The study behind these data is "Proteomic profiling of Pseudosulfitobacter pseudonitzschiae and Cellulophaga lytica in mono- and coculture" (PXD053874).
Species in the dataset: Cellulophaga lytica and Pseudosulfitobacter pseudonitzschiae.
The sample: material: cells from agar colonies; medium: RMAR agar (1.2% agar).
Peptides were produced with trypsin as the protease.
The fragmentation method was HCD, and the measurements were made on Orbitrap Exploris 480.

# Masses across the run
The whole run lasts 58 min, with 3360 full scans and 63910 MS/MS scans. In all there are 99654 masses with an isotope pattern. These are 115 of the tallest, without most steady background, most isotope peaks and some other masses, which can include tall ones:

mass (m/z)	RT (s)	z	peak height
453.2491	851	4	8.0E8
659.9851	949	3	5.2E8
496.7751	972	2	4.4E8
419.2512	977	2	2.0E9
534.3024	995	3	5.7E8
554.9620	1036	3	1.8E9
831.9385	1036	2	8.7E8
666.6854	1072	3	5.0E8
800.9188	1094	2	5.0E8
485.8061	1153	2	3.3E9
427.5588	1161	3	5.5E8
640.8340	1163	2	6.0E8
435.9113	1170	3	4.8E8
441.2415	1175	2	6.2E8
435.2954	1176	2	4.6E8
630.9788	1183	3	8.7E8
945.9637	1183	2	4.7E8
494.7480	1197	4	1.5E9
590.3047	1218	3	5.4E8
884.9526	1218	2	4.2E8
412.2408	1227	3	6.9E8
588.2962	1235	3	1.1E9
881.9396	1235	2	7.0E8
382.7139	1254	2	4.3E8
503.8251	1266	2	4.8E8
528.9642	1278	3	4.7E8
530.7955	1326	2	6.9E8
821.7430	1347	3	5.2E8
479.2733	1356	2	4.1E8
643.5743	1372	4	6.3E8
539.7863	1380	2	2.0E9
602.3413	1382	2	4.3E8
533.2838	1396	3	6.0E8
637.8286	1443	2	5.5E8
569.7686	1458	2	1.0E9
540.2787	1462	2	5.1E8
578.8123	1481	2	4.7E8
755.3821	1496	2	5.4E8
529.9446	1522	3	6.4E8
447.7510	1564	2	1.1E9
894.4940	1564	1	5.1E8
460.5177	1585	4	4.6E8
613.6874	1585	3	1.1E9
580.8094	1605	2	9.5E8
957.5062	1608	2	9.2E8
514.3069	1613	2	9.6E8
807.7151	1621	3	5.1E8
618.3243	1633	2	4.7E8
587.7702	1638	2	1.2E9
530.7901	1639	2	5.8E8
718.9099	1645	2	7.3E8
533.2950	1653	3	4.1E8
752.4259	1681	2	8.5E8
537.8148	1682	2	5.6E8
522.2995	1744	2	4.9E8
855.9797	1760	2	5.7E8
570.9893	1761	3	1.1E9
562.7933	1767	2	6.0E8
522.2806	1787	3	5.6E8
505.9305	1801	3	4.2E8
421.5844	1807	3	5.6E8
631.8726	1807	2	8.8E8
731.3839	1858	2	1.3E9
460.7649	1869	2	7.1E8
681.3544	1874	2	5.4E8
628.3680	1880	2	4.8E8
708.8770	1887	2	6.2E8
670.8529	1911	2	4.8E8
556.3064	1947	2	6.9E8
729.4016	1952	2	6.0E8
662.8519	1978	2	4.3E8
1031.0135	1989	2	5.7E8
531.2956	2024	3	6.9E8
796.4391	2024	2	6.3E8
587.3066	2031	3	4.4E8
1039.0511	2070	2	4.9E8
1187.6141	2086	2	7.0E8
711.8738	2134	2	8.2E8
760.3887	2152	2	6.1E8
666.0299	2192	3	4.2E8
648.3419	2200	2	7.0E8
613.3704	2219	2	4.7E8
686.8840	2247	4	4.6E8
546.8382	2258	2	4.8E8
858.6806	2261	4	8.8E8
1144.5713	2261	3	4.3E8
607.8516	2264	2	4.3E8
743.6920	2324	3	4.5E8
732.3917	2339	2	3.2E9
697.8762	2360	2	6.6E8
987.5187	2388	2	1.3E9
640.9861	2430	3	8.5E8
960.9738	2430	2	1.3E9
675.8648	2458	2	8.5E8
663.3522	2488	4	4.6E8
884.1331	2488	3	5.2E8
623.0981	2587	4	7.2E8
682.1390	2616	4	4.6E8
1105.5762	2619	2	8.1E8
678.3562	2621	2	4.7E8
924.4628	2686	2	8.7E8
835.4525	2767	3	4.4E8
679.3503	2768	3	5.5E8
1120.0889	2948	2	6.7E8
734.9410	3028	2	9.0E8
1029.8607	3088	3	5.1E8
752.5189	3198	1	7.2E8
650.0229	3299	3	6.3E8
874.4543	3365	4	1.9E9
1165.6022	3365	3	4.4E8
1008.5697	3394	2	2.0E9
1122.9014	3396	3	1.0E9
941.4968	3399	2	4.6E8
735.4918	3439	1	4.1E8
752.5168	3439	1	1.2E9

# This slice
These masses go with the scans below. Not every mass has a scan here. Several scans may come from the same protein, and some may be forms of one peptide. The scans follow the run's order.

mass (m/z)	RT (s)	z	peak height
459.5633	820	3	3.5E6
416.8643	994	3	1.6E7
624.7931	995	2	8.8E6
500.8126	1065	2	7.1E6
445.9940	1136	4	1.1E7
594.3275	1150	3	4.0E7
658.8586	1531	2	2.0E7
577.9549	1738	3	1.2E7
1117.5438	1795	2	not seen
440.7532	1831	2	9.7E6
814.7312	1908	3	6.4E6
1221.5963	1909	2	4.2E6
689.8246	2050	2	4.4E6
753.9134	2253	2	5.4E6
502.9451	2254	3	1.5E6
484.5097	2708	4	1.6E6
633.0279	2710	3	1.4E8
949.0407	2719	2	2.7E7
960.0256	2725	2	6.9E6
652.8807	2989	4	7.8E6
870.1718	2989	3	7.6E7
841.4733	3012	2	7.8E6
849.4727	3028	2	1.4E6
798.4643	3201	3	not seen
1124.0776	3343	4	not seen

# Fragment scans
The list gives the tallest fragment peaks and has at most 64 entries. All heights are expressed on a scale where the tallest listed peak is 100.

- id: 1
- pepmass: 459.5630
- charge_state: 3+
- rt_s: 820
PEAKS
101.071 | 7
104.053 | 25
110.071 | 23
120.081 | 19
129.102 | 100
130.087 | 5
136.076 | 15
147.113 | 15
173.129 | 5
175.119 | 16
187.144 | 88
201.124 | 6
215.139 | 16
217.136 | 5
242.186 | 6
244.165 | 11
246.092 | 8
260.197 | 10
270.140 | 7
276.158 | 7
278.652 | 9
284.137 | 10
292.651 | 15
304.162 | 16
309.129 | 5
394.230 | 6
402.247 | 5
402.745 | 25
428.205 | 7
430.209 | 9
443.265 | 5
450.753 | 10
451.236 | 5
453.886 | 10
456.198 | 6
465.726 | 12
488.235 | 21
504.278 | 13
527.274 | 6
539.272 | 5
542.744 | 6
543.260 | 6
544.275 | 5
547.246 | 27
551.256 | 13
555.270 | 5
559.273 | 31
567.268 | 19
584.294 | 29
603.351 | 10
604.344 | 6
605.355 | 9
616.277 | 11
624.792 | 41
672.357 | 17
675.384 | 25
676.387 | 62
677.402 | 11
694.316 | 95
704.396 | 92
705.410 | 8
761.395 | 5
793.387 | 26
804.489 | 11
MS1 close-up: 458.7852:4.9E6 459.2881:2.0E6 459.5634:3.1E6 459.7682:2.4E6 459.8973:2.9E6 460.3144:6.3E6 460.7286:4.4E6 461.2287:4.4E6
Putative peptide: KFGNHVFNEER [high]
Assigned peaks:
  110.071 imm(H)
  120.081 imm(F)
  175.119 y1
  284.137 b5-NH3++
  292.651 b5++
  304.162 y2
  309.129 int(GNH)
  430.209 b4-NH3
  453.886 precursor-NH3+++
  456.198 int(FGNH)
  465.726 y7++
  542.744 y9-NH3++
  547.246 y4
  551.256 y9++
  567.268 b5-NH3
  584.294 b5
  616.277 y10-NH3++
  624.792 y10++
  694.316 y5
  793.387 y6

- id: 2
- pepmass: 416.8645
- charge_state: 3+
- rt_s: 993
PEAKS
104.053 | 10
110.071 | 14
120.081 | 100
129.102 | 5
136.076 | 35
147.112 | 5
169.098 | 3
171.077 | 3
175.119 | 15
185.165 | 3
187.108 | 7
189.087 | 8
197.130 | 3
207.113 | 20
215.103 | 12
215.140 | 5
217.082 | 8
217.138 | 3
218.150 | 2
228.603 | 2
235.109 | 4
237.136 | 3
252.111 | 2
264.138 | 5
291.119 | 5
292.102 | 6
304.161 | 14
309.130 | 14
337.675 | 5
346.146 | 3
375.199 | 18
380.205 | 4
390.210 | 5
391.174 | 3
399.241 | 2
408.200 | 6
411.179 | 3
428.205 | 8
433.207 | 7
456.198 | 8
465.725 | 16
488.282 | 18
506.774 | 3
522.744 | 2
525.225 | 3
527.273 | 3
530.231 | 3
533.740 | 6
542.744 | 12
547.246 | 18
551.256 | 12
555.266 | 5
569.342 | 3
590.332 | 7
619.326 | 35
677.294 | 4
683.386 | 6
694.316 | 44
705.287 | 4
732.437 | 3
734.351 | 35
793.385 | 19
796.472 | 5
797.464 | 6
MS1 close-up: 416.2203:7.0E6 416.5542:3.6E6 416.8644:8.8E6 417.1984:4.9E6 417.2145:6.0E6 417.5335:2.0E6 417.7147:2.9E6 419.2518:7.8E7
Relative to scan 1, this peptide measures about 128.10 Da lighter. Shared peaks include scan 1's y1, y2, y4, y5, y6, y7++ and y9++. Moved by the same mass, divided by the ion's charge: scan 1's b5 to 456.198 (b4 here), b5++ to 228.603 (b4++ here).
Putative peptide: FGNHVFNEER [high]
Assigned peaks:
  110.071 imm(H)
  120.081 imm(F)
  175.119 y1
  228.603 b4++
  237.136 int(HV)
  252.111 int(NH)
  304.161 y2
  309.130 int(GNH)
  408.200 int(GNHV)
  428.205 a4
  433.207 y3
  456.198 b4
  465.725 y7++
  522.744 y8++
  527.273 a5
  542.744 y9-NH3++
  547.246 y4
  551.256 y9++
  555.266 b5
  677.294 y5-NH3
  694.316 y5
  793.385 y6
Probable second peptide in the scan: VDMIAER, charge 2, m/z 417.21; its peaks: b2 215.103, b3 346.146, y3 375.199, y4 488.282, y5 619.326, y6 734.351

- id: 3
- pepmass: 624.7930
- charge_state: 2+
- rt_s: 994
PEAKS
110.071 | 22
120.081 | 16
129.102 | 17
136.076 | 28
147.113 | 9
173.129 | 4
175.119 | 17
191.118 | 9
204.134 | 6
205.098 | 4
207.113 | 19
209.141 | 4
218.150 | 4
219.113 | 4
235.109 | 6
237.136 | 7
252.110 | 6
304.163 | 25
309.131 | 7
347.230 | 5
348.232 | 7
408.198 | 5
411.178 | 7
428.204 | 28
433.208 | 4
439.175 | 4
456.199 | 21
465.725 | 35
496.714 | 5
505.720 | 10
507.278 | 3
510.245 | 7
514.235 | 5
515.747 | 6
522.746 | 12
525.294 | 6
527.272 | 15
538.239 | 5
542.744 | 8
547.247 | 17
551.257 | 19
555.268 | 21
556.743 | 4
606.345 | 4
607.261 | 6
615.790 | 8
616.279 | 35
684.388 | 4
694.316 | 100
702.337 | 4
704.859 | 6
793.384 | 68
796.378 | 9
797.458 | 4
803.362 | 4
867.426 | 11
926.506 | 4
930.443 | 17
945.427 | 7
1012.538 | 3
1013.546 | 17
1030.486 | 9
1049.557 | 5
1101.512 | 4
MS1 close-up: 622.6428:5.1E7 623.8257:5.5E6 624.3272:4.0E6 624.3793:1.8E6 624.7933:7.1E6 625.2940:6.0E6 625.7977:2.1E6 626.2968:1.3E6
Same neutral mass as scan 2, at another charge and at about the same time. The peaks in common include scan 2's y2, y3, y4, y5, y6, y7++, y8++ and y9++.
Putative peptide: FGNHVFNEER [high]
Assigned peaks:
  110.071 imm(H)
  120.081 imm(F)
  175.119 y1
  205.098 b2
  209.141 int(HV-CO)
  237.136 int(HV)
  252.110 int(NH)
  304.163 y2
  309.131 int(GNH)
  408.198 int(GNHV)
  428.204 a4
  433.208 y3
  439.175 b4-NH3
  456.199 b4
  465.725 y7++
  514.235 y8-NH3++
  522.746 y8++
  527.272 a5
  538.239 b5-NH3
  542.744 y9-NH3++
  547.247 y4
  551.257 y9++
  555.268 b5
  615.790 precursor-H2O++
  616.279 precursor-NH3++
  694.316 y5
  702.337 b6
  793.384 y6
  930.443 y7
  945.427 b8
  1101.512 y9

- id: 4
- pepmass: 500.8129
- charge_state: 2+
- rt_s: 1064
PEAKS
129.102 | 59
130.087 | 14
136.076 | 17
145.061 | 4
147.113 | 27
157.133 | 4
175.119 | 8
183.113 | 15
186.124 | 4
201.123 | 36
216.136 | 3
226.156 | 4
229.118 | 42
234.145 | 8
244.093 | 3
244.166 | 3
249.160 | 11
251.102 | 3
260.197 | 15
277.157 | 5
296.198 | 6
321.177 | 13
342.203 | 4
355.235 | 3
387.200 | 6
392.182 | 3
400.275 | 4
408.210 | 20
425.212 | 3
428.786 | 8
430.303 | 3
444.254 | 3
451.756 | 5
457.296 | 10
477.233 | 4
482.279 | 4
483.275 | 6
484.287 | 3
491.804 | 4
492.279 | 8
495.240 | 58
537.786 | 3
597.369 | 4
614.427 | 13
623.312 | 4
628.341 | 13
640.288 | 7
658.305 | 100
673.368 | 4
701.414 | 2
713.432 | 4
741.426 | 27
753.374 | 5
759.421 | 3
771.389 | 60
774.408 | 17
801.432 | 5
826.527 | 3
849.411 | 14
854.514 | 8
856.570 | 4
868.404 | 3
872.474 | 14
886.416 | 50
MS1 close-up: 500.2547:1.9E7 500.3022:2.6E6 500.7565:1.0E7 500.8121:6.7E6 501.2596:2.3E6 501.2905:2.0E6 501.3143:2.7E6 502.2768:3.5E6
Putative peptide: SGGGKIAGILK [high]
Assigned peaks:
  129.102 y1-H2O
  130.087 y1-NH3
  145.061 b2
  147.113 y1
  260.197 y2
  277.157 b7-H2O++
  355.235 int(IAGI)
  387.200 b5
  400.275 y8++
  428.786 y9++
  430.303 y4
  457.296 y10++
  482.279 b6-H2O
  491.804 precursor-H2O++
  614.427 y6
  628.341 b8
  713.432 a9
  741.426 b9
  854.514 b10
  856.570 y9

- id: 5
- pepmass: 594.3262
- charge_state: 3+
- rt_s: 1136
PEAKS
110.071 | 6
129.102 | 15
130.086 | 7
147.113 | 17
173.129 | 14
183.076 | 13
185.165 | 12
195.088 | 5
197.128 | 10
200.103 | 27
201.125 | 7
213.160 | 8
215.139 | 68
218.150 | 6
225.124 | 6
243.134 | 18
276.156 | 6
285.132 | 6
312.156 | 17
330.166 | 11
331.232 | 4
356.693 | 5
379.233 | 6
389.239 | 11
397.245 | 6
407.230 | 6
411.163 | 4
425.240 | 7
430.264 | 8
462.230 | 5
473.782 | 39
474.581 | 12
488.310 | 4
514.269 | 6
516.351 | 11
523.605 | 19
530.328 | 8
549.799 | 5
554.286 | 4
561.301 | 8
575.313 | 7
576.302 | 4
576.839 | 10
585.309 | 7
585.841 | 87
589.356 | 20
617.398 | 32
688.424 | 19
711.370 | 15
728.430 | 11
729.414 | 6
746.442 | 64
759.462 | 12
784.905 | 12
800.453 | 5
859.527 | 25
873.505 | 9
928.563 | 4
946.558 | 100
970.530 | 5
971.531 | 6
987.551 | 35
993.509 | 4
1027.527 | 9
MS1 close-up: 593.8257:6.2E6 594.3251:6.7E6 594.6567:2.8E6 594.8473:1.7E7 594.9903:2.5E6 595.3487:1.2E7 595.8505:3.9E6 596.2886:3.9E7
Putative peptide: VLFHEKPFAHINGSGK [fairly high]
Assigned peaks:
  110.071 imm(H)
  129.102 y1-H2O
  130.086 y1-NH3
  147.113 y1
  185.165 a2
  213.160 b2
  356.693 y7++
  462.230 y5
  474.581 y13+++
  514.269 y10++
  523.605 y14+++
  561.301 y15+++
  575.313 y6
  711.370 y13++
  784.905 y14++
  1027.527 y10
Probable second peptide in the scan: AQNNAVTVLEK, charge 2, m/z 593.83; its peaks: b2 200.103, y2 276.156, y3 389.239, y4 488.310, y5 589.356, y6 688.424, y7 759.462, y8 873.505, y9 987.551

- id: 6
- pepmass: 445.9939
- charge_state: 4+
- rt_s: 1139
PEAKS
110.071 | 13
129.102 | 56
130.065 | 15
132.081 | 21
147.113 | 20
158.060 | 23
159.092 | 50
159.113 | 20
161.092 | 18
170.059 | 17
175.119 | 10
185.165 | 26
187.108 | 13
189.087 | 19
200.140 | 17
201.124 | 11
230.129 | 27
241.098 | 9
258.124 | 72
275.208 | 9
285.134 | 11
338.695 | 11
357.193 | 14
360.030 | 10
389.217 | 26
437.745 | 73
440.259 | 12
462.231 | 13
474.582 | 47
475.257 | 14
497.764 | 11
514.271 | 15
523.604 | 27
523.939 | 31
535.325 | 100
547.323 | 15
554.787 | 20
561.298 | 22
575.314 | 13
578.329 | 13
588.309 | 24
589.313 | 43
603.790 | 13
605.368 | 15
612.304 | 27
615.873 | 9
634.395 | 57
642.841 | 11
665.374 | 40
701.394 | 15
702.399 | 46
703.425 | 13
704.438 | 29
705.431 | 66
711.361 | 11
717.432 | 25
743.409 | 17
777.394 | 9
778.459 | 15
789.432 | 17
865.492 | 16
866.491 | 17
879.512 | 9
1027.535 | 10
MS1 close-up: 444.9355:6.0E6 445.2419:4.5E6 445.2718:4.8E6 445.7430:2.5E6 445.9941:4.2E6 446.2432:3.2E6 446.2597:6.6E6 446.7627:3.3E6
Same neutral mass as scan 5, in a different charge state and at about the same time. Shared peaks include that scan's y5, y6, y10, y10++, y13++, y13+++, y14+++ and y15+++.
Putative peptide: VLFHEKPFAHINGSGK [high]
Assigned peaks:
  110.071 imm(H)
  129.102 y1-H2O
  147.113 y1
  185.165 a2
  187.108 y2-NH3
  462.231 y5
  474.582 y13+++
  514.271 y10++
  523.604 y14+++
  523.939 y14+++ M+1
  561.298 y15+++
  575.314 y6
  642.841 y12++
  711.361 y13++
  1027.535 y10
Probable second peptide in the scan: WAVPYKK, charge 2, m/z 446.26; its peaks: b2 258.124, y2 275.208, b3 357.193, y4 535.325, y5 634.395, y6 705.431

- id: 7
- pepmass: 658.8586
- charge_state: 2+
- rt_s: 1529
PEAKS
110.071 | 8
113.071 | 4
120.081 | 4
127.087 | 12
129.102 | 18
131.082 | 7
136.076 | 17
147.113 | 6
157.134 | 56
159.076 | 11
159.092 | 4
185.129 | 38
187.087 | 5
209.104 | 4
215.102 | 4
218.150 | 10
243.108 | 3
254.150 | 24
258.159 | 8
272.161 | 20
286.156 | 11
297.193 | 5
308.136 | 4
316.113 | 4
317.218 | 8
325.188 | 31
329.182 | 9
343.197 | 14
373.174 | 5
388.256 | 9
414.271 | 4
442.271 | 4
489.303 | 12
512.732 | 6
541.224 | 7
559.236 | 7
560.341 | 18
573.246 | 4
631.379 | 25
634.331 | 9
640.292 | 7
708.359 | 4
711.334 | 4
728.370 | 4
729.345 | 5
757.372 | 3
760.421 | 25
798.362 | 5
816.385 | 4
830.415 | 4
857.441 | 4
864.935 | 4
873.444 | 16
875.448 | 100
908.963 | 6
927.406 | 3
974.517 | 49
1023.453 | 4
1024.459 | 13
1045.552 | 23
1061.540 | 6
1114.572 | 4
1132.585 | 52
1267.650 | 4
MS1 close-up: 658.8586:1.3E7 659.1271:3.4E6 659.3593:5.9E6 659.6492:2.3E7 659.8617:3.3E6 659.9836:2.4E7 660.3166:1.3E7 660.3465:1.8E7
Putative peptide: ALSAVDEAATAVAK [high]
Assigned peaks:
  129.102 y1-H2O
  131.082 int(SA-CO)
  147.113 y1
  157.134 a2
  159.076 int(SA)
  185.129 b2
  215.102 int(VD)
  218.150 y2
  254.150 b3-H2O
  272.161 b3
  316.113 int(DEA)
  317.218 y3
  325.188 b4-H2O
  343.197 b4
  373.174 int(SAVD)
  388.256 y4
  414.271 a5
  442.271 b5
  489.303 y5
  560.341 y6
  631.379 y7
  757.372 b8
  760.421 y8
  857.441 y9-H2O
  875.448 y9
  974.517 y10
  1045.552 y11
  1114.572 y12-H2O
  1132.585 y12

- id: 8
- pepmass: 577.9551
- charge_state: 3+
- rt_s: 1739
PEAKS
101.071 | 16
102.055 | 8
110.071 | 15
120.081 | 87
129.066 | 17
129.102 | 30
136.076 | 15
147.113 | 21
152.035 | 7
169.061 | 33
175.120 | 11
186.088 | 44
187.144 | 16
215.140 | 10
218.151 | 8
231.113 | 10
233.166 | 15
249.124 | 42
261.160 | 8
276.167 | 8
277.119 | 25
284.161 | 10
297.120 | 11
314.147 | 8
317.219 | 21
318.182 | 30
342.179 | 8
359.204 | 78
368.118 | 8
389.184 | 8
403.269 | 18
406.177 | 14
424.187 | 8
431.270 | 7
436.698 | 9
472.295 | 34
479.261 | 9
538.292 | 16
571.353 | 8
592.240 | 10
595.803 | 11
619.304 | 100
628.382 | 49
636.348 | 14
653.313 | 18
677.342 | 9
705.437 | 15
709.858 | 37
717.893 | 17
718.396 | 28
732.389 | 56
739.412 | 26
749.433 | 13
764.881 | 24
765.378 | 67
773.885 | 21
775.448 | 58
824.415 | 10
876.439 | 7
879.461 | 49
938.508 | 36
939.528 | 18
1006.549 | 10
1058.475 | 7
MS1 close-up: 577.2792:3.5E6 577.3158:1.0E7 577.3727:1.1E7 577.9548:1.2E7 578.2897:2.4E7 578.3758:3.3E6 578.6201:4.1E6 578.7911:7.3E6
Putative peptide: GQQLDDHYFGVIPSR [high]
Assigned peaks:
  101.071 imm(Q)
  110.071 imm(H)
  120.081 imm(F)
  136.076 imm(Y)
  169.061 b2-NH3
  175.120 y1
  186.088 b2
  297.120 b3-NH3
  314.147 b3
  342.179 y3-NH3
  359.204 y3
  368.118 int(DDH)
  472.295 y4
  538.292 y9++
  571.353 y5
  595.803 y10++
  628.382 y6
  653.313 y11++
  709.858 y12++
  764.881 y13-H2O++
  765.378 y13-NH3++
  773.885 y13++
  775.448 y7
  938.508 y8

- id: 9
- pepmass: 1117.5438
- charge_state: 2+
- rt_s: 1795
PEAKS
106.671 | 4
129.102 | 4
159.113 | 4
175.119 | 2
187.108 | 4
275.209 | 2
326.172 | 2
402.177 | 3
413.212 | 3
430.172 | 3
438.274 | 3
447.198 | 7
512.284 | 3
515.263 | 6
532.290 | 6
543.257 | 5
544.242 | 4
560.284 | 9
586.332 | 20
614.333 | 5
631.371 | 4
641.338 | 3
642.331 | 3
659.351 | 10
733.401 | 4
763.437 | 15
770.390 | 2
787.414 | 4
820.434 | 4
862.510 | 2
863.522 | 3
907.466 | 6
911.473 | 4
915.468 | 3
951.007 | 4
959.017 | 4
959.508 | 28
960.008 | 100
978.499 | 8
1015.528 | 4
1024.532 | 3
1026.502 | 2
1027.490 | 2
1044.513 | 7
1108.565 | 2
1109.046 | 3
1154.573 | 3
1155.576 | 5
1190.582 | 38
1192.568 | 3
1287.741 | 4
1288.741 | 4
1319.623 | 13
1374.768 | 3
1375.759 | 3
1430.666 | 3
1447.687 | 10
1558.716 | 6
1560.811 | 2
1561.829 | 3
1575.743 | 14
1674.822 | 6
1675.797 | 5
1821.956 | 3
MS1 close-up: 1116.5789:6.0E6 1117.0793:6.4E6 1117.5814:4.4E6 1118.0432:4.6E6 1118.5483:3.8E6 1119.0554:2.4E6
Putative peptide: FGGGQLVQQEPDASSFPSGGIR [high]
Assigned peaks:
  175.119 y1
  430.172 b5-NH3
  447.198 b5
  532.290 a6
  543.257 b6-NH3
  560.284 b6
  586.332 y6
  641.338 b7-H2O
  642.331 b7-NH3
  659.351 b7
  733.401 y7
  770.390 b8-NH3
  787.414 b8
  820.434 y8
  907.466 y9
  915.468 b9
  978.499 y10
  1026.502 b10-H2O
  1027.490 b10-NH3
  1044.513 b10
  1109.046 precursor-NH3++
  1190.582 y12
  1319.623 y13
  1430.666 y14-NH3
  1447.687 y14
  1558.716 y15-NH3
  1575.743 y15
  1674.822 y16

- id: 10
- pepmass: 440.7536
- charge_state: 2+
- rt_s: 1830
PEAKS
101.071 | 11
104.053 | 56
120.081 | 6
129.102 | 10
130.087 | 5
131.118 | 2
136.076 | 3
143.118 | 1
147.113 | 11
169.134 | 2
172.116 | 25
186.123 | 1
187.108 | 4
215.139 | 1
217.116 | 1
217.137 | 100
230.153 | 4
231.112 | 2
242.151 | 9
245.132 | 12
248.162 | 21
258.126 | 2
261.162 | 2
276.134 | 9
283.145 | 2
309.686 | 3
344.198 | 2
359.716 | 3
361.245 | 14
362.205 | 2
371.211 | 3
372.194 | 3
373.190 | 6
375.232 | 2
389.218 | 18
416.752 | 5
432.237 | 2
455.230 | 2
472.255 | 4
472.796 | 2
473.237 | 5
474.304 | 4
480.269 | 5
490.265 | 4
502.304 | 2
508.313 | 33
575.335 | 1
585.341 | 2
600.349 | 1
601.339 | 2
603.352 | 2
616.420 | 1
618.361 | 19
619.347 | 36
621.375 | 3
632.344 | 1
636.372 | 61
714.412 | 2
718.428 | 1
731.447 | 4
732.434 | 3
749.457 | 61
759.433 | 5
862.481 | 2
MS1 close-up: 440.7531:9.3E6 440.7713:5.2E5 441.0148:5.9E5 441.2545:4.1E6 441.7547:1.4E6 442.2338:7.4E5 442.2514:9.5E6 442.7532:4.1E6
Putative peptide: MLQFLTK [high]
Assigned peaks:
  101.071 imm(Q)
  104.053 imm(M)
  120.081 imm(F)
  129.102 y1-H2O
  130.087 y1-NH3
  147.113 y1
  215.139 int(LT)
  217.137 a2
  230.153 y2-H2O
  242.151 int(LQ)
  245.132 b2
  248.162 y2
  261.162 int(FL)
  276.134 int(QF)
  309.686 y5-H2O++
  344.198 int(FLT-H2O)
  361.245 y3
  362.205 int(FLT)
  373.190 b3
  375.232 y6++
  389.218 int(LQF)
  432.237 precursor-NH3++
  490.265 int(QFLT)
  502.304 int(LQFL)
  508.313 y4
  618.361 y5-H2O
  619.347 y5-NH3
  636.372 y5
  731.447 y6-H2O
  732.434 y6-NH3
  749.457 y6

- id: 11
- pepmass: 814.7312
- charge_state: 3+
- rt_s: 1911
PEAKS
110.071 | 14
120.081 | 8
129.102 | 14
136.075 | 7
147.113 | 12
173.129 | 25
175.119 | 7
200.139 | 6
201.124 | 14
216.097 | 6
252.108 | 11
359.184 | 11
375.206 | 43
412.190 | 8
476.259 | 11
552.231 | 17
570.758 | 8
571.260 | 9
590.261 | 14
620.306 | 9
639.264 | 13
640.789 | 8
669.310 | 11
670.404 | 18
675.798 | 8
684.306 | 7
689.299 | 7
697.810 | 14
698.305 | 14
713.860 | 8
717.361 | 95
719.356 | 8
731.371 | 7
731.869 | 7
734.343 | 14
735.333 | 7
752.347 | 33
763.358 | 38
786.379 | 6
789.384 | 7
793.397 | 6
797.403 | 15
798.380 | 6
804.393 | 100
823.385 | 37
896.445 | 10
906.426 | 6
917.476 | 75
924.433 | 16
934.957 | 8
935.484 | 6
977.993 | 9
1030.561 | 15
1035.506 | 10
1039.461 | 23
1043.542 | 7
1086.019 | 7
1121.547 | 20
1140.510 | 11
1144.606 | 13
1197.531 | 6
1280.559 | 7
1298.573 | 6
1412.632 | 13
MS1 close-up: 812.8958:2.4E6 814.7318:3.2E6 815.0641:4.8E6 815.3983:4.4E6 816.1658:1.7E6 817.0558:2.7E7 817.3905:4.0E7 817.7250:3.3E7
Putative peptide: HNNWSLATDTGTNLLSPGSTPMK [high]
Assigned peaks:
  110.071 imm(H)
  129.102 y1-H2O
  147.113 y1
  173.129 int(SL-CO)
  201.124 int(SL)
  216.097 int(TN)
  252.108 b2
  359.184 y7++
  375.206 y3
  476.259 y4
  552.231 b4
  570.758 b10++
  571.260 b10++ M+1
  590.261 b11-H2O++
  620.306 y6
  639.264 b5
  640.789 b12-H2O++
  697.810 b13-H2O++
  698.305 b13-NH3++
  717.361 y7
  734.343 b6-H2O
  752.347 b6
  763.358 b14++
  786.379 y8-H2O
  804.393 y8
  823.385 b7
  906.426 b8-H2O
  917.476 y9
  924.433 b8
  1030.561 y10
  1039.461 b9
  1140.510 b10
  1144.606 y11
  1197.531 b11
  1280.559 b12-H2O
  1298.573 b12
  1412.632 b13

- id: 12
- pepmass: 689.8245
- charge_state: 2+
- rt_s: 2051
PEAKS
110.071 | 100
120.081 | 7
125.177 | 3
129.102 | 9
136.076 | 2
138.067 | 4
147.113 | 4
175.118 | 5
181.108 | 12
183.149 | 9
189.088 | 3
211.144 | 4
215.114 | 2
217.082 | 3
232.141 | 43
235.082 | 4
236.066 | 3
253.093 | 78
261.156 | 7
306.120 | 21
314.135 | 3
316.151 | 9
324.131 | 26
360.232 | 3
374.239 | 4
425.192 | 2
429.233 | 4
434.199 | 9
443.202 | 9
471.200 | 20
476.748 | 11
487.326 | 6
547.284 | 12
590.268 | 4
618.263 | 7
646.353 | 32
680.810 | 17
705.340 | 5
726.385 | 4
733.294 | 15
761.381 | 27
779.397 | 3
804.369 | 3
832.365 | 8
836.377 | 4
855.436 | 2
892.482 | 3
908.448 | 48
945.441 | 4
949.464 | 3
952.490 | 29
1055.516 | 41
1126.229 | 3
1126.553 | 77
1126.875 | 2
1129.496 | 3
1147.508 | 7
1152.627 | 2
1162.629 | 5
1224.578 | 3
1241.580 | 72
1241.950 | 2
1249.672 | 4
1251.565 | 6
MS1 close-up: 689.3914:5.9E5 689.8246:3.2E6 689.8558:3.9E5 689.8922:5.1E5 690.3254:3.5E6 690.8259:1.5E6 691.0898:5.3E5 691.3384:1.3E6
Putative peptide: HDAFFDVLSDGR [high]
Assigned peaks:
  110.071 imm(H)
  120.081 imm(F)
  175.118 y1
  215.114 y2-NH3
  232.141 y2
  235.082 b2-H2O
  253.093 b2
  306.120 b3-H2O
  316.151 int(LSD)
  324.131 b3
  434.199 y4
  443.202 a4
  471.200 b4
  547.284 y5
  618.263 b5
  646.353 y6
  733.294 b6
  761.381 y7
  804.369 a7
  832.365 b7
  908.448 y8
  945.441 b8
  1055.516 y9
  1126.553 y10
  1129.496 b10-H2O
  1147.508 b10
  1241.580 y11

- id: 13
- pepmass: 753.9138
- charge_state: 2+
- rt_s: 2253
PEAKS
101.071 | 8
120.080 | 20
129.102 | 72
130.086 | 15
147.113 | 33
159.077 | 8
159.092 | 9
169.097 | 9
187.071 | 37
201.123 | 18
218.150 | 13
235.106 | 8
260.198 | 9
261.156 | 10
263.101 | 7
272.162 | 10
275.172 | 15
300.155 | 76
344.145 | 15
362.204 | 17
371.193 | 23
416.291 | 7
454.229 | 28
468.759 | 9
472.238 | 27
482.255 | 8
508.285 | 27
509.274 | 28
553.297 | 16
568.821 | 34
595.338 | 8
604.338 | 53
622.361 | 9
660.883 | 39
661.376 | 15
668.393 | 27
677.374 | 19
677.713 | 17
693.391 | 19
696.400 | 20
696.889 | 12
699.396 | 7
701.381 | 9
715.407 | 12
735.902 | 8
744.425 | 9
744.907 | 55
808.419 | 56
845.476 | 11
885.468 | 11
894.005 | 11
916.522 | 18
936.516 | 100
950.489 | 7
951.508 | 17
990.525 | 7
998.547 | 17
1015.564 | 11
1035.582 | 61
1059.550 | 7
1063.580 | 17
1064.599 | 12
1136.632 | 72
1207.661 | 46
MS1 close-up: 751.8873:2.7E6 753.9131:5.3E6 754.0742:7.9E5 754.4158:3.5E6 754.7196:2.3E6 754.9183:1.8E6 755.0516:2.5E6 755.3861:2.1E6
Putative peptide: DALATVKDAIFSGAK [high]
Assigned peaks:
  120.080 imm(F)
  129.102 y1-H2O
  130.086 y1-NH3
  147.113 y1
  159.077 a2
  187.071 b2
  201.123 y2-NH3
  218.150 y2
  235.106 int(FS)
  272.162 a3
  275.172 y3
  300.155 b3
  362.204 y4
  371.193 b4
  454.229 b5-H2O
  468.759 y9++
  472.238 b5
  509.274 y5
  553.297 b6-H2O
  568.821 y11++
  595.338 y12-H2O++
  604.338 y12++
  622.361 y6
  660.883 y13++
  693.391 y7
  696.400 y14++
  744.907 precursor-H2O++
  808.419 y8
  885.468 b9
  936.516 y9
  998.547 b10
  1035.582 y10
  1136.632 y11
  1207.661 y12

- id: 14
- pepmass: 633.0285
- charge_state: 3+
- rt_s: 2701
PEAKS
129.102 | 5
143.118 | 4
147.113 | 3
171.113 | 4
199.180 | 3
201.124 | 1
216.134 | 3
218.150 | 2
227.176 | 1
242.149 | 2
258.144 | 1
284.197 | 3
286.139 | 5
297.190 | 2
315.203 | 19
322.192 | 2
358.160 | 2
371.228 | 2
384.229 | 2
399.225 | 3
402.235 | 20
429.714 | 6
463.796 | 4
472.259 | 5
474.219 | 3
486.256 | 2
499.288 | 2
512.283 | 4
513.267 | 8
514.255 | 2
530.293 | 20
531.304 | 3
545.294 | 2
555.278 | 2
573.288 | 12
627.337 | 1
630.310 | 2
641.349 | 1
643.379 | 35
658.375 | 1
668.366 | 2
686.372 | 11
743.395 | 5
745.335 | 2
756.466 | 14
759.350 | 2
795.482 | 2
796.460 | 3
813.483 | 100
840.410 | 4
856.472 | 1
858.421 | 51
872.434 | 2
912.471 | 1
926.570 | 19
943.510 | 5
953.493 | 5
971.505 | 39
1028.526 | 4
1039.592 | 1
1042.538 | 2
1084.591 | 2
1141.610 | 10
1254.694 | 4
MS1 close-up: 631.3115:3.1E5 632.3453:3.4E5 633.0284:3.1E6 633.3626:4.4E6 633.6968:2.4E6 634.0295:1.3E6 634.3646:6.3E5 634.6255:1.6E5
Putative peptide: SKEEVIGDIIGLLQSPAK [high]
Assigned peaks:
  129.102 y1-H2O
  143.118 int(IG-CO)
  147.113 y1
  171.113 int(IG)
  199.180 int(II-CO)
  201.124 y2-NH3
  216.134 b2
  218.150 y2
  227.176 int(II)
  242.149 int(LQ)
  258.144 int(KE)
  284.197 int(IIG)
  286.139 int(IGD)
  297.190 y3-H2O
  315.203 y3
  322.192 y6++
  358.160 int(EEV)
  399.225 int(EVIG)
  402.235 y4
  429.714 b8++
  474.219 b4
  486.256 b9++
  512.283 y5-H2O
  513.267 y5-NH3
  530.293 y5
  545.294 a5
  555.278 b5-H2O
  573.288 b5
  643.379 y6
  658.375 a6
  668.366 b6-H2O
  686.372 b6
  743.395 b7
  756.466 y7
  796.460 y8-NH3
  813.483 y8
  840.410 b8-H2O
  858.421 b8
  926.570 y9
  943.510 a9
  953.493 b9-H2O
  971.505 b9
  1084.591 b10
  1141.610 b11
  1254.694 b12

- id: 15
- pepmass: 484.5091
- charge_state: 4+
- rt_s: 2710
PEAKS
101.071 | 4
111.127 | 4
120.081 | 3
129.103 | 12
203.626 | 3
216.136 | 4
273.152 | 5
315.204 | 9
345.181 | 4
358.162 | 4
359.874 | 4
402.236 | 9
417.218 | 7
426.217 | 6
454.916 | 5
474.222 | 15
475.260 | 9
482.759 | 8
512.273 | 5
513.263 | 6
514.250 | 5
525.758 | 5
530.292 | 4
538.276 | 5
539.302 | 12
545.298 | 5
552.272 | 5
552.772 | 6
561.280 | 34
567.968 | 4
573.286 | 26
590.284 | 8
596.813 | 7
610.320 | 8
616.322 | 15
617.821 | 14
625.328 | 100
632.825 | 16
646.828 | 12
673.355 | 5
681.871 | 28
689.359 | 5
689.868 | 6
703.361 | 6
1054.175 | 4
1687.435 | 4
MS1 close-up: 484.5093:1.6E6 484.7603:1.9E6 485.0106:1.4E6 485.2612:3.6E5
Putative peptide: unassigned

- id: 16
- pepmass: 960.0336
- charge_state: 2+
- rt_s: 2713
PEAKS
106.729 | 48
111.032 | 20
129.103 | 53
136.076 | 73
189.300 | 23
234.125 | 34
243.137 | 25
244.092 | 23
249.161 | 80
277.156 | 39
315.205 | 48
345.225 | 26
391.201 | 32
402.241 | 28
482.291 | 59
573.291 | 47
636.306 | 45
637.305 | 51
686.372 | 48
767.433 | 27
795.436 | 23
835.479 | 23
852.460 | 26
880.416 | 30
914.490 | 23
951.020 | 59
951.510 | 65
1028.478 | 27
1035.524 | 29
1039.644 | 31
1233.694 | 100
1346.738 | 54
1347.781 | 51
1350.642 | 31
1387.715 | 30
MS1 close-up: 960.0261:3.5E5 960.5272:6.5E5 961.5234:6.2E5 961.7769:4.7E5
Putative peptide: SKEEVIGDIIGLLQSPAK with a sodium ion in place of a proton (+21.982 Da) (unlocalised) [low]
Assigned peaks:
  129.103 y1-H2O
  315.205 y3
  402.241 y4
  573.291 b5
  686.372 b6
  852.460 y16++
  880.416 b8
  951.020 precursor-H2O++
  951.510 precursor-NH3++
  1039.644 y10
  1233.694 y12

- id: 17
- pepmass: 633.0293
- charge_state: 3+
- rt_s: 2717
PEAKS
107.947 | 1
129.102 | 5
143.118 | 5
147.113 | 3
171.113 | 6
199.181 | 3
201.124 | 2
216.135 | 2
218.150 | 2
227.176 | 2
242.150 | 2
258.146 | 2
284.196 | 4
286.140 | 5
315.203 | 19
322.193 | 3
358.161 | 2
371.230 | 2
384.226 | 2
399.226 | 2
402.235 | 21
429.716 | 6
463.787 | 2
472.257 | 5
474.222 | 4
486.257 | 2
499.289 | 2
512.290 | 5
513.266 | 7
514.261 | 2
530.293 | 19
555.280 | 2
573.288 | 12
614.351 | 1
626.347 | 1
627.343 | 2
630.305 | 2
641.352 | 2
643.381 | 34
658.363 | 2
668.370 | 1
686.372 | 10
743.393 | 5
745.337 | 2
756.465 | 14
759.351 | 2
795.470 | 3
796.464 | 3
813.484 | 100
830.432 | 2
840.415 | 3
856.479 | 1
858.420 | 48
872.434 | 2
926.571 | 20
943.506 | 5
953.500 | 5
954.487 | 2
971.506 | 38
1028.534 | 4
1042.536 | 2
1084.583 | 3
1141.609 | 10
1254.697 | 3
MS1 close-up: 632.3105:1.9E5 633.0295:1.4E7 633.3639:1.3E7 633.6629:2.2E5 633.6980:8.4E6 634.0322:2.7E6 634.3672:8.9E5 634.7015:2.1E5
Same precursor as scan 14 and at about the same time. Shared peaks include scan 14's y3, y4, y5, y6, y6++, y7, y8 and y9.
Putative peptide: SKEEVIGDIIGLLQSPAK [high]
Assigned peaks:
  129.102 y1-H2O
  143.118 int(IG-CO)
  147.113 y1
  171.113 int(IG)
  199.181 int(II-CO)
  201.124 y2-NH3
  216.135 b2
  218.150 y2
  227.176 int(II)
  242.150 int(LQ)
  258.146 int(KE)
  284.196 int(IIG)
  286.140 int(IGD)
  315.203 y3
  322.193 y6++
  358.161 int(EEV)
  384.226 y4-H2O
  399.226 int(EVIG)
  402.235 y4
  429.716 b8++
  463.787 y9++
  474.222 b4
  486.257 b9++
  512.290 y5-H2O
  513.266 y5-NH3
  530.293 y5
  555.280 b5-H2O
  573.288 b5
  626.347 y6-NH3
  643.381 y6
  668.370 b6-H2O
  686.372 b6
  743.393 b7
  756.465 y7
  795.470 y8-H2O
  796.464 y8-NH3
  813.484 y8
  830.432 a8
  840.415 b8-H2O
  858.420 b8
  926.571 y9
  943.506 a9
  953.500 b9-H2O
  954.487 b9-NH3
  971.506 b9
  1084.583 b10
  1141.609 b11
  1254.697 b12

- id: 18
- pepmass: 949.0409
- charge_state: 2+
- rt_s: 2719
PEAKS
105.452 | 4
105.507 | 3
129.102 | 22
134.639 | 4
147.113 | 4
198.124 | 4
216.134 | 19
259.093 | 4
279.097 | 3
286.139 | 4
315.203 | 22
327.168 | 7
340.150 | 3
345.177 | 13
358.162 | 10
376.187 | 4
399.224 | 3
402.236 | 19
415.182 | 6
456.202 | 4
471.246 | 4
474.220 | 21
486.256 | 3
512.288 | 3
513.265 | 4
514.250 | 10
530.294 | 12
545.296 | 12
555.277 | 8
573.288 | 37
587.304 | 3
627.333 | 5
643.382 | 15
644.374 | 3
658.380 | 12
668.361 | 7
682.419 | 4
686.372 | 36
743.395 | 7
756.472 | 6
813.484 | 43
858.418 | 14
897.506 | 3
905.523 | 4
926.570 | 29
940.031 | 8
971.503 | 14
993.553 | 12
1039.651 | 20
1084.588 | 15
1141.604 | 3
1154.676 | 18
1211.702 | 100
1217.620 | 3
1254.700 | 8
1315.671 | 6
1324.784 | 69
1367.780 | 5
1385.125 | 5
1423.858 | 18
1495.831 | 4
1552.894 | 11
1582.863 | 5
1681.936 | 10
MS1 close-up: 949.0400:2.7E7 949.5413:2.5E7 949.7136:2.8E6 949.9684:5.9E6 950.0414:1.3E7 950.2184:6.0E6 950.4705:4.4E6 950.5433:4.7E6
Same neutral mass as scan 17, at another charge and at about the same time. The peaks in common include that scan's b12, y1, y3, y4, y5, y6, y8 and y9.
Putative peptide: SKEEVIGDIIGLLQSPAK [high]
Assigned peaks:
  129.102 y1-H2O
  147.113 y1
  198.124 b2-H2O
  216.134 b2
  259.093 int(EE)
  286.139 int(IGD)
  315.203 y3
  327.168 b3-H2O
  340.150 int(EEV-H2O)
  345.177 b3
  358.162 int(EEV)
  399.224 int(EVIG)
  402.236 y4
  471.246 int(EEVI)
  474.220 b4
  486.256 b9++
  512.288 y5-H2O
  513.265 y5-NH3
  530.294 y5
  545.296 a5
  555.277 b5-H2O
  573.288 b5
  643.382 y6
  658.380 a6
  668.361 b6-H2O
  686.372 b6
  743.395 b7
  813.484 y8
  858.418 b8
  905.523 y17++
  926.570 y9
  940.031 precursor-H2O++
  971.503 b9
  1039.651 y10
  1084.588 b10
  1141.604 b11
  1154.676 y11
  1211.702 y12
  1254.700 b12
  1324.784 y13
  1367.780 b13
  1423.858 y14
  1495.831 b14
  1552.894 y15
  1582.863 b15
  1681.936 y16

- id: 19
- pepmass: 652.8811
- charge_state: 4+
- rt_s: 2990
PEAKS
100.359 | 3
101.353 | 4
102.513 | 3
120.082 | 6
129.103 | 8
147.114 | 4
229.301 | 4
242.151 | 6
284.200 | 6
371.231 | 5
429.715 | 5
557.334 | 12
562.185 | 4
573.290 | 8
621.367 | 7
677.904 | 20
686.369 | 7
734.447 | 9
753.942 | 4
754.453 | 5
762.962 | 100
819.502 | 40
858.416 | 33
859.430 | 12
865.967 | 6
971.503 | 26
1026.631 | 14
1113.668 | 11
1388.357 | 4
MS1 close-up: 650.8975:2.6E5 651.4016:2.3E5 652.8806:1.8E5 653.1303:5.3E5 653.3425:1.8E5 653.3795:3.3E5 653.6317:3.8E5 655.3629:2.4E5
Relative to scan 18, this peptide measures about 711.43 Da heavier. Shared peaks include that scan's b5, b6, b8, b9 and y1. Moved by the same mass: scan 18's y3 to 1026.631 (y10 here), y4 to 1113.668 (y11 here).
Putative peptide: SKEEVIGDIIGLLQSPAKNVISGLK [fairly high]
Assigned peaks:
  129.103 y1-H2O
  147.114 y1
  242.151 int(LQ)
  284.200 int(IIG)
  371.231 int(ISGL)
  429.715 b8++
  557.334 y11++
  573.290 b5
  621.367 y12++
  677.904 y13++
  686.369 b6
  734.447 y14++
  753.942 y15-H2O++
  754.453 y15-NH3++
  762.962 y15++
  819.502 y16++
  858.416 b8
  971.503 b9
  1026.631 y10
  1113.668 y11

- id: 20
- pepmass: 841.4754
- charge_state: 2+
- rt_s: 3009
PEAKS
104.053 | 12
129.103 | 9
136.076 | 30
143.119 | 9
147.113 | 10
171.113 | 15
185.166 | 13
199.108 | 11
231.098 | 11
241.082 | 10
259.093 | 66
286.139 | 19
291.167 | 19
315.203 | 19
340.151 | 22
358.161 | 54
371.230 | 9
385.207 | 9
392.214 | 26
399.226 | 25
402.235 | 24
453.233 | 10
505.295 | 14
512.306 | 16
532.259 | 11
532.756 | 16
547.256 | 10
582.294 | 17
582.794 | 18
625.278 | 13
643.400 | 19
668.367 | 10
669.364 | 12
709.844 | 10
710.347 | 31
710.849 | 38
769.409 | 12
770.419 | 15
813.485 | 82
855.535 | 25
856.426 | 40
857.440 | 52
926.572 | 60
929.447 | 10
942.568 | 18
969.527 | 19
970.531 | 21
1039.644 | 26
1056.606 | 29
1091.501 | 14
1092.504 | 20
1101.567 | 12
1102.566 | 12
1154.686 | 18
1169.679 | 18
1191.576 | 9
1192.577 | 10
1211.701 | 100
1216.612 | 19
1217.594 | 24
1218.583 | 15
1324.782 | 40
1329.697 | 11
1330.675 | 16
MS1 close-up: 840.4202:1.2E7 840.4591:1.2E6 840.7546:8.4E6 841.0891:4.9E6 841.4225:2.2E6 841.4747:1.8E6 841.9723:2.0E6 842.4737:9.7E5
Relative to scan 14, this peptide measures about 215.13 Da lighter. Recurring here: that scan's y1, y3, y4, y8 and y9. Moved by the same mass: that scan's b4 to 259.093 (b2 here), b5 to 358.161 (b3 here).
Putative peptide: EEVIGDIIGLLQSPAK [high]
Assigned peaks:
  129.103 y1-H2O
  143.119 int(IG-CO)
  147.113 y1
  171.113 int(IG)
  231.098 a2
  241.082 b2-H2O
  259.093 b2
  286.139 int(IGD)
  315.203 y3
  340.151 b3-H2O
  358.161 b3
  385.207 y4-NH3
  399.226 int(EVIG)
  402.235 y4
  453.233 b4-H2O
  625.278 b6-H2O
  813.485 y8
  926.572 y9
  1039.644 y10
  1154.686 y11
  1211.701 y12
  1324.782 y13
Probable second peptide in the scan: TPANTEKDAYVLDMISTYLTSGK, charge 3, m/z 840.09; its peaks: b2 199.108, y3 291.167, y4 392.214, y6 668.367, y7 769.409, y9 969.527, b10 1091.501

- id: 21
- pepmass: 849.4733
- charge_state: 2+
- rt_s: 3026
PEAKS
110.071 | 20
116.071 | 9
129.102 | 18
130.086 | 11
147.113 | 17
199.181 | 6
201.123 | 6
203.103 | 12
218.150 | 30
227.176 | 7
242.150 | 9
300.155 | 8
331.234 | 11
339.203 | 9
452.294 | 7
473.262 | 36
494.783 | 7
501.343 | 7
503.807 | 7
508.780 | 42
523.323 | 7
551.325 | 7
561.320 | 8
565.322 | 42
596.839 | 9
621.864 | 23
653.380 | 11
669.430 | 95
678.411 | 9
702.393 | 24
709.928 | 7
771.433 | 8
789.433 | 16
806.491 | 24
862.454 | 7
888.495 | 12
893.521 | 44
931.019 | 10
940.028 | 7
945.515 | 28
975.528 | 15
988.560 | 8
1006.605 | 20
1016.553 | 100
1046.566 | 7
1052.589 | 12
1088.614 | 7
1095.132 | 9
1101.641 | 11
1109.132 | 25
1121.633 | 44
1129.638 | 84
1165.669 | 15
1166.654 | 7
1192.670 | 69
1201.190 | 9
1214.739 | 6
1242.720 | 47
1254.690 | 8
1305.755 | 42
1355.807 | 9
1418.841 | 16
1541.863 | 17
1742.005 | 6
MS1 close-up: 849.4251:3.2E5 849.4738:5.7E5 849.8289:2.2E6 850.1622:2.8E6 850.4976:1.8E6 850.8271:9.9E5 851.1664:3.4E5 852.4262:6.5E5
Putative peptide: SKEEVIGDIIGLLQSP [low] or PSVRPRSLEQKAMAK [very low]
More than one peptide fits the precursor and some of the fragments.
Assigned peaks (first sequence):
  116.071 y1
  203.103 y2
  1254.690 b12

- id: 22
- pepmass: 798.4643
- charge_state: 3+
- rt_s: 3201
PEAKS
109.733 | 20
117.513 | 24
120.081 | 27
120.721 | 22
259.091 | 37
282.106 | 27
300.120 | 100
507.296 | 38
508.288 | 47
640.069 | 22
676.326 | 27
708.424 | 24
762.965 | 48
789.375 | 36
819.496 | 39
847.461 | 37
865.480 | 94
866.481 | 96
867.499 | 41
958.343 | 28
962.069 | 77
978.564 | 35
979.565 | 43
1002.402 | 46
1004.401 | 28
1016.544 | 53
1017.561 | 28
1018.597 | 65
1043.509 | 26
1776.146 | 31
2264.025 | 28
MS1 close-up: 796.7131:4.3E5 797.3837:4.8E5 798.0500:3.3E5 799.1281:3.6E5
Putative peptide: EEVIGDIIGLLQSPAKNVISGLK [low]
Assigned peaks:
  259.091 b2
  762.965 y15++
  819.496 y16++
  962.069 y19++
  1018.597 y20++

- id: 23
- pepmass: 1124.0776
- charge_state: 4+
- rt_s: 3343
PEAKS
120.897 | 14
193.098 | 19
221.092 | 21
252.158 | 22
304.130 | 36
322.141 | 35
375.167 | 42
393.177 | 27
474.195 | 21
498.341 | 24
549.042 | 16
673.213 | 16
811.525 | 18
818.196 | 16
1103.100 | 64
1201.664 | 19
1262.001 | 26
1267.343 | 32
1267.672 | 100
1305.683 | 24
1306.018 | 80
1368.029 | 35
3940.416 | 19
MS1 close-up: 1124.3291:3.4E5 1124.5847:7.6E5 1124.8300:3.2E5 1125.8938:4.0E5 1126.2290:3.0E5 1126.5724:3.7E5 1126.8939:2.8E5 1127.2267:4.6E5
Putative peptide: GYTAWDPTSAAFIYDKTLC[+71.0371]IPTIFVSYTGEALDNKAPLLR [low]
Assigned peaks:
  193.098 a2
  221.092 b2
  304.130 b3-H2O
  322.141 b3
  375.167 b4-H2O
  393.177 b4
  498.341 y4
  1103.100 y20++
  1267.343 y34+++
  1267.672 y34+++ M+1
  1305.683 y35+++
  1306.018 y35+++ M+1

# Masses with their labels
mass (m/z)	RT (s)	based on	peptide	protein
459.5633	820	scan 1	KFGNHVFNEER	Glutamine synthetase catalytic region (F0RH10)
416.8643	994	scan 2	FGNHVFNEER	Glutamine synthetase catalytic region (F0RH10)
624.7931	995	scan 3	FGNHVFNEER	Glutamine synthetase catalytic region (F0RH10)
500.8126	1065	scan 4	SGGGKIAGILK	rplJ
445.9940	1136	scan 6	VLFHEKPFAHINGSGK	Glutamine synthetase catalytic region (F0RH10)
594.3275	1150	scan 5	VLFHEKPFAHINGSGK	Glutamine synthetase catalytic region (F0RH10)
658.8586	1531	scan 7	ALSAVDEAATAVAK	Glutamine synthetase catalytic region (F0RH10)
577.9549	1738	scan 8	GQQLDDHYFGVIPSR	Glutamine synthetase catalytic region (F0RH10)
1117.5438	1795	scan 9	FGGGQLVQQEPDASSFPSGGIR	Glutamine synthetase catalytic region (F0RH10)
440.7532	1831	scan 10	MLQFLTK	Glutamine synthetase catalytic region (F0RH10)
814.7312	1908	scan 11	HNNWSLATDTGTNLLSPGSTPMK	Glutamine synthetase catalytic region (F0RH10)
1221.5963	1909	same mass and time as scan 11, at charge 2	HNNWSLATDTGTNLLSPGSTPMK	Glutamine synthetase catalytic region (F0RH10)
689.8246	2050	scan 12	HDAFFDVLSDGR	Glutamine synthetase catalytic region (F0RH10)
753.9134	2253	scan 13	DALATVKDAIFSGAK	Glutamine synthetase catalytic region (F0RH10)
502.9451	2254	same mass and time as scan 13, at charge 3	DALATVKDAIFSGAK	Glutamine synthetase catalytic region (F0RH10)
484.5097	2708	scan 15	no label	-
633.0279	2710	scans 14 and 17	SKEEVIGDIIGLLQSPAK	rplJ
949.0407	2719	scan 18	SKEEVIGDIIGLLQSPAK	rplJ
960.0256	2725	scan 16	SKEEVIGDIIGLLQSPAK with a sodium ion in place of a proton (+21.982 Da); the site is not settled (only a guess)	rplJ, if the peptide is right
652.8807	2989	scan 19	SKEEVIGDIIGLLQSPAKNVISGLK	rplJ
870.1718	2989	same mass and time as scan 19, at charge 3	SKEEVIGDIIGLLQSPAKNVISGLK	rplJ
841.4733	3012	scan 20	EEVIGDIIGLLQSPAK	rplJ
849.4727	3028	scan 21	SKEEVIGDIIGLLQSP (only a guess)	rplJ, if the peptide is right
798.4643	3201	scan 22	EEVIGDIIGLLQSPAKNVISGLK (uncertain)	rplJ, if the peptide is right
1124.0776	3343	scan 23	GYTAWDPTSAAFIYDKTLC[+71.0371]IPTIFVSYTGEALDNKAPLLR (uncertain)	Glutamine synthetase catalytic region (F0RH10), if the peptide is right

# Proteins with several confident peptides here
- Scans 1, 2, 3, 5, 6, 7, 8, 9, 10, 11, 12 and 13: 10 peptides of Glutamine synthetase catalytic region (Celly_2397, F0RH10). These scans cover residues 29-61, 101-112, 117-138, 185-198, 246-260 and 325-363 of its 728 residues. Scan 23 may belong here too.
- Scans 4, 14, 17, 18, 19 and 20: 4 peptides of Large ribosomal subunit protein uL10 (rplJ, F0RA32). These scans cover residues 131-166 of its 171 residues. Scans 16, 21 and 22 may belong here too.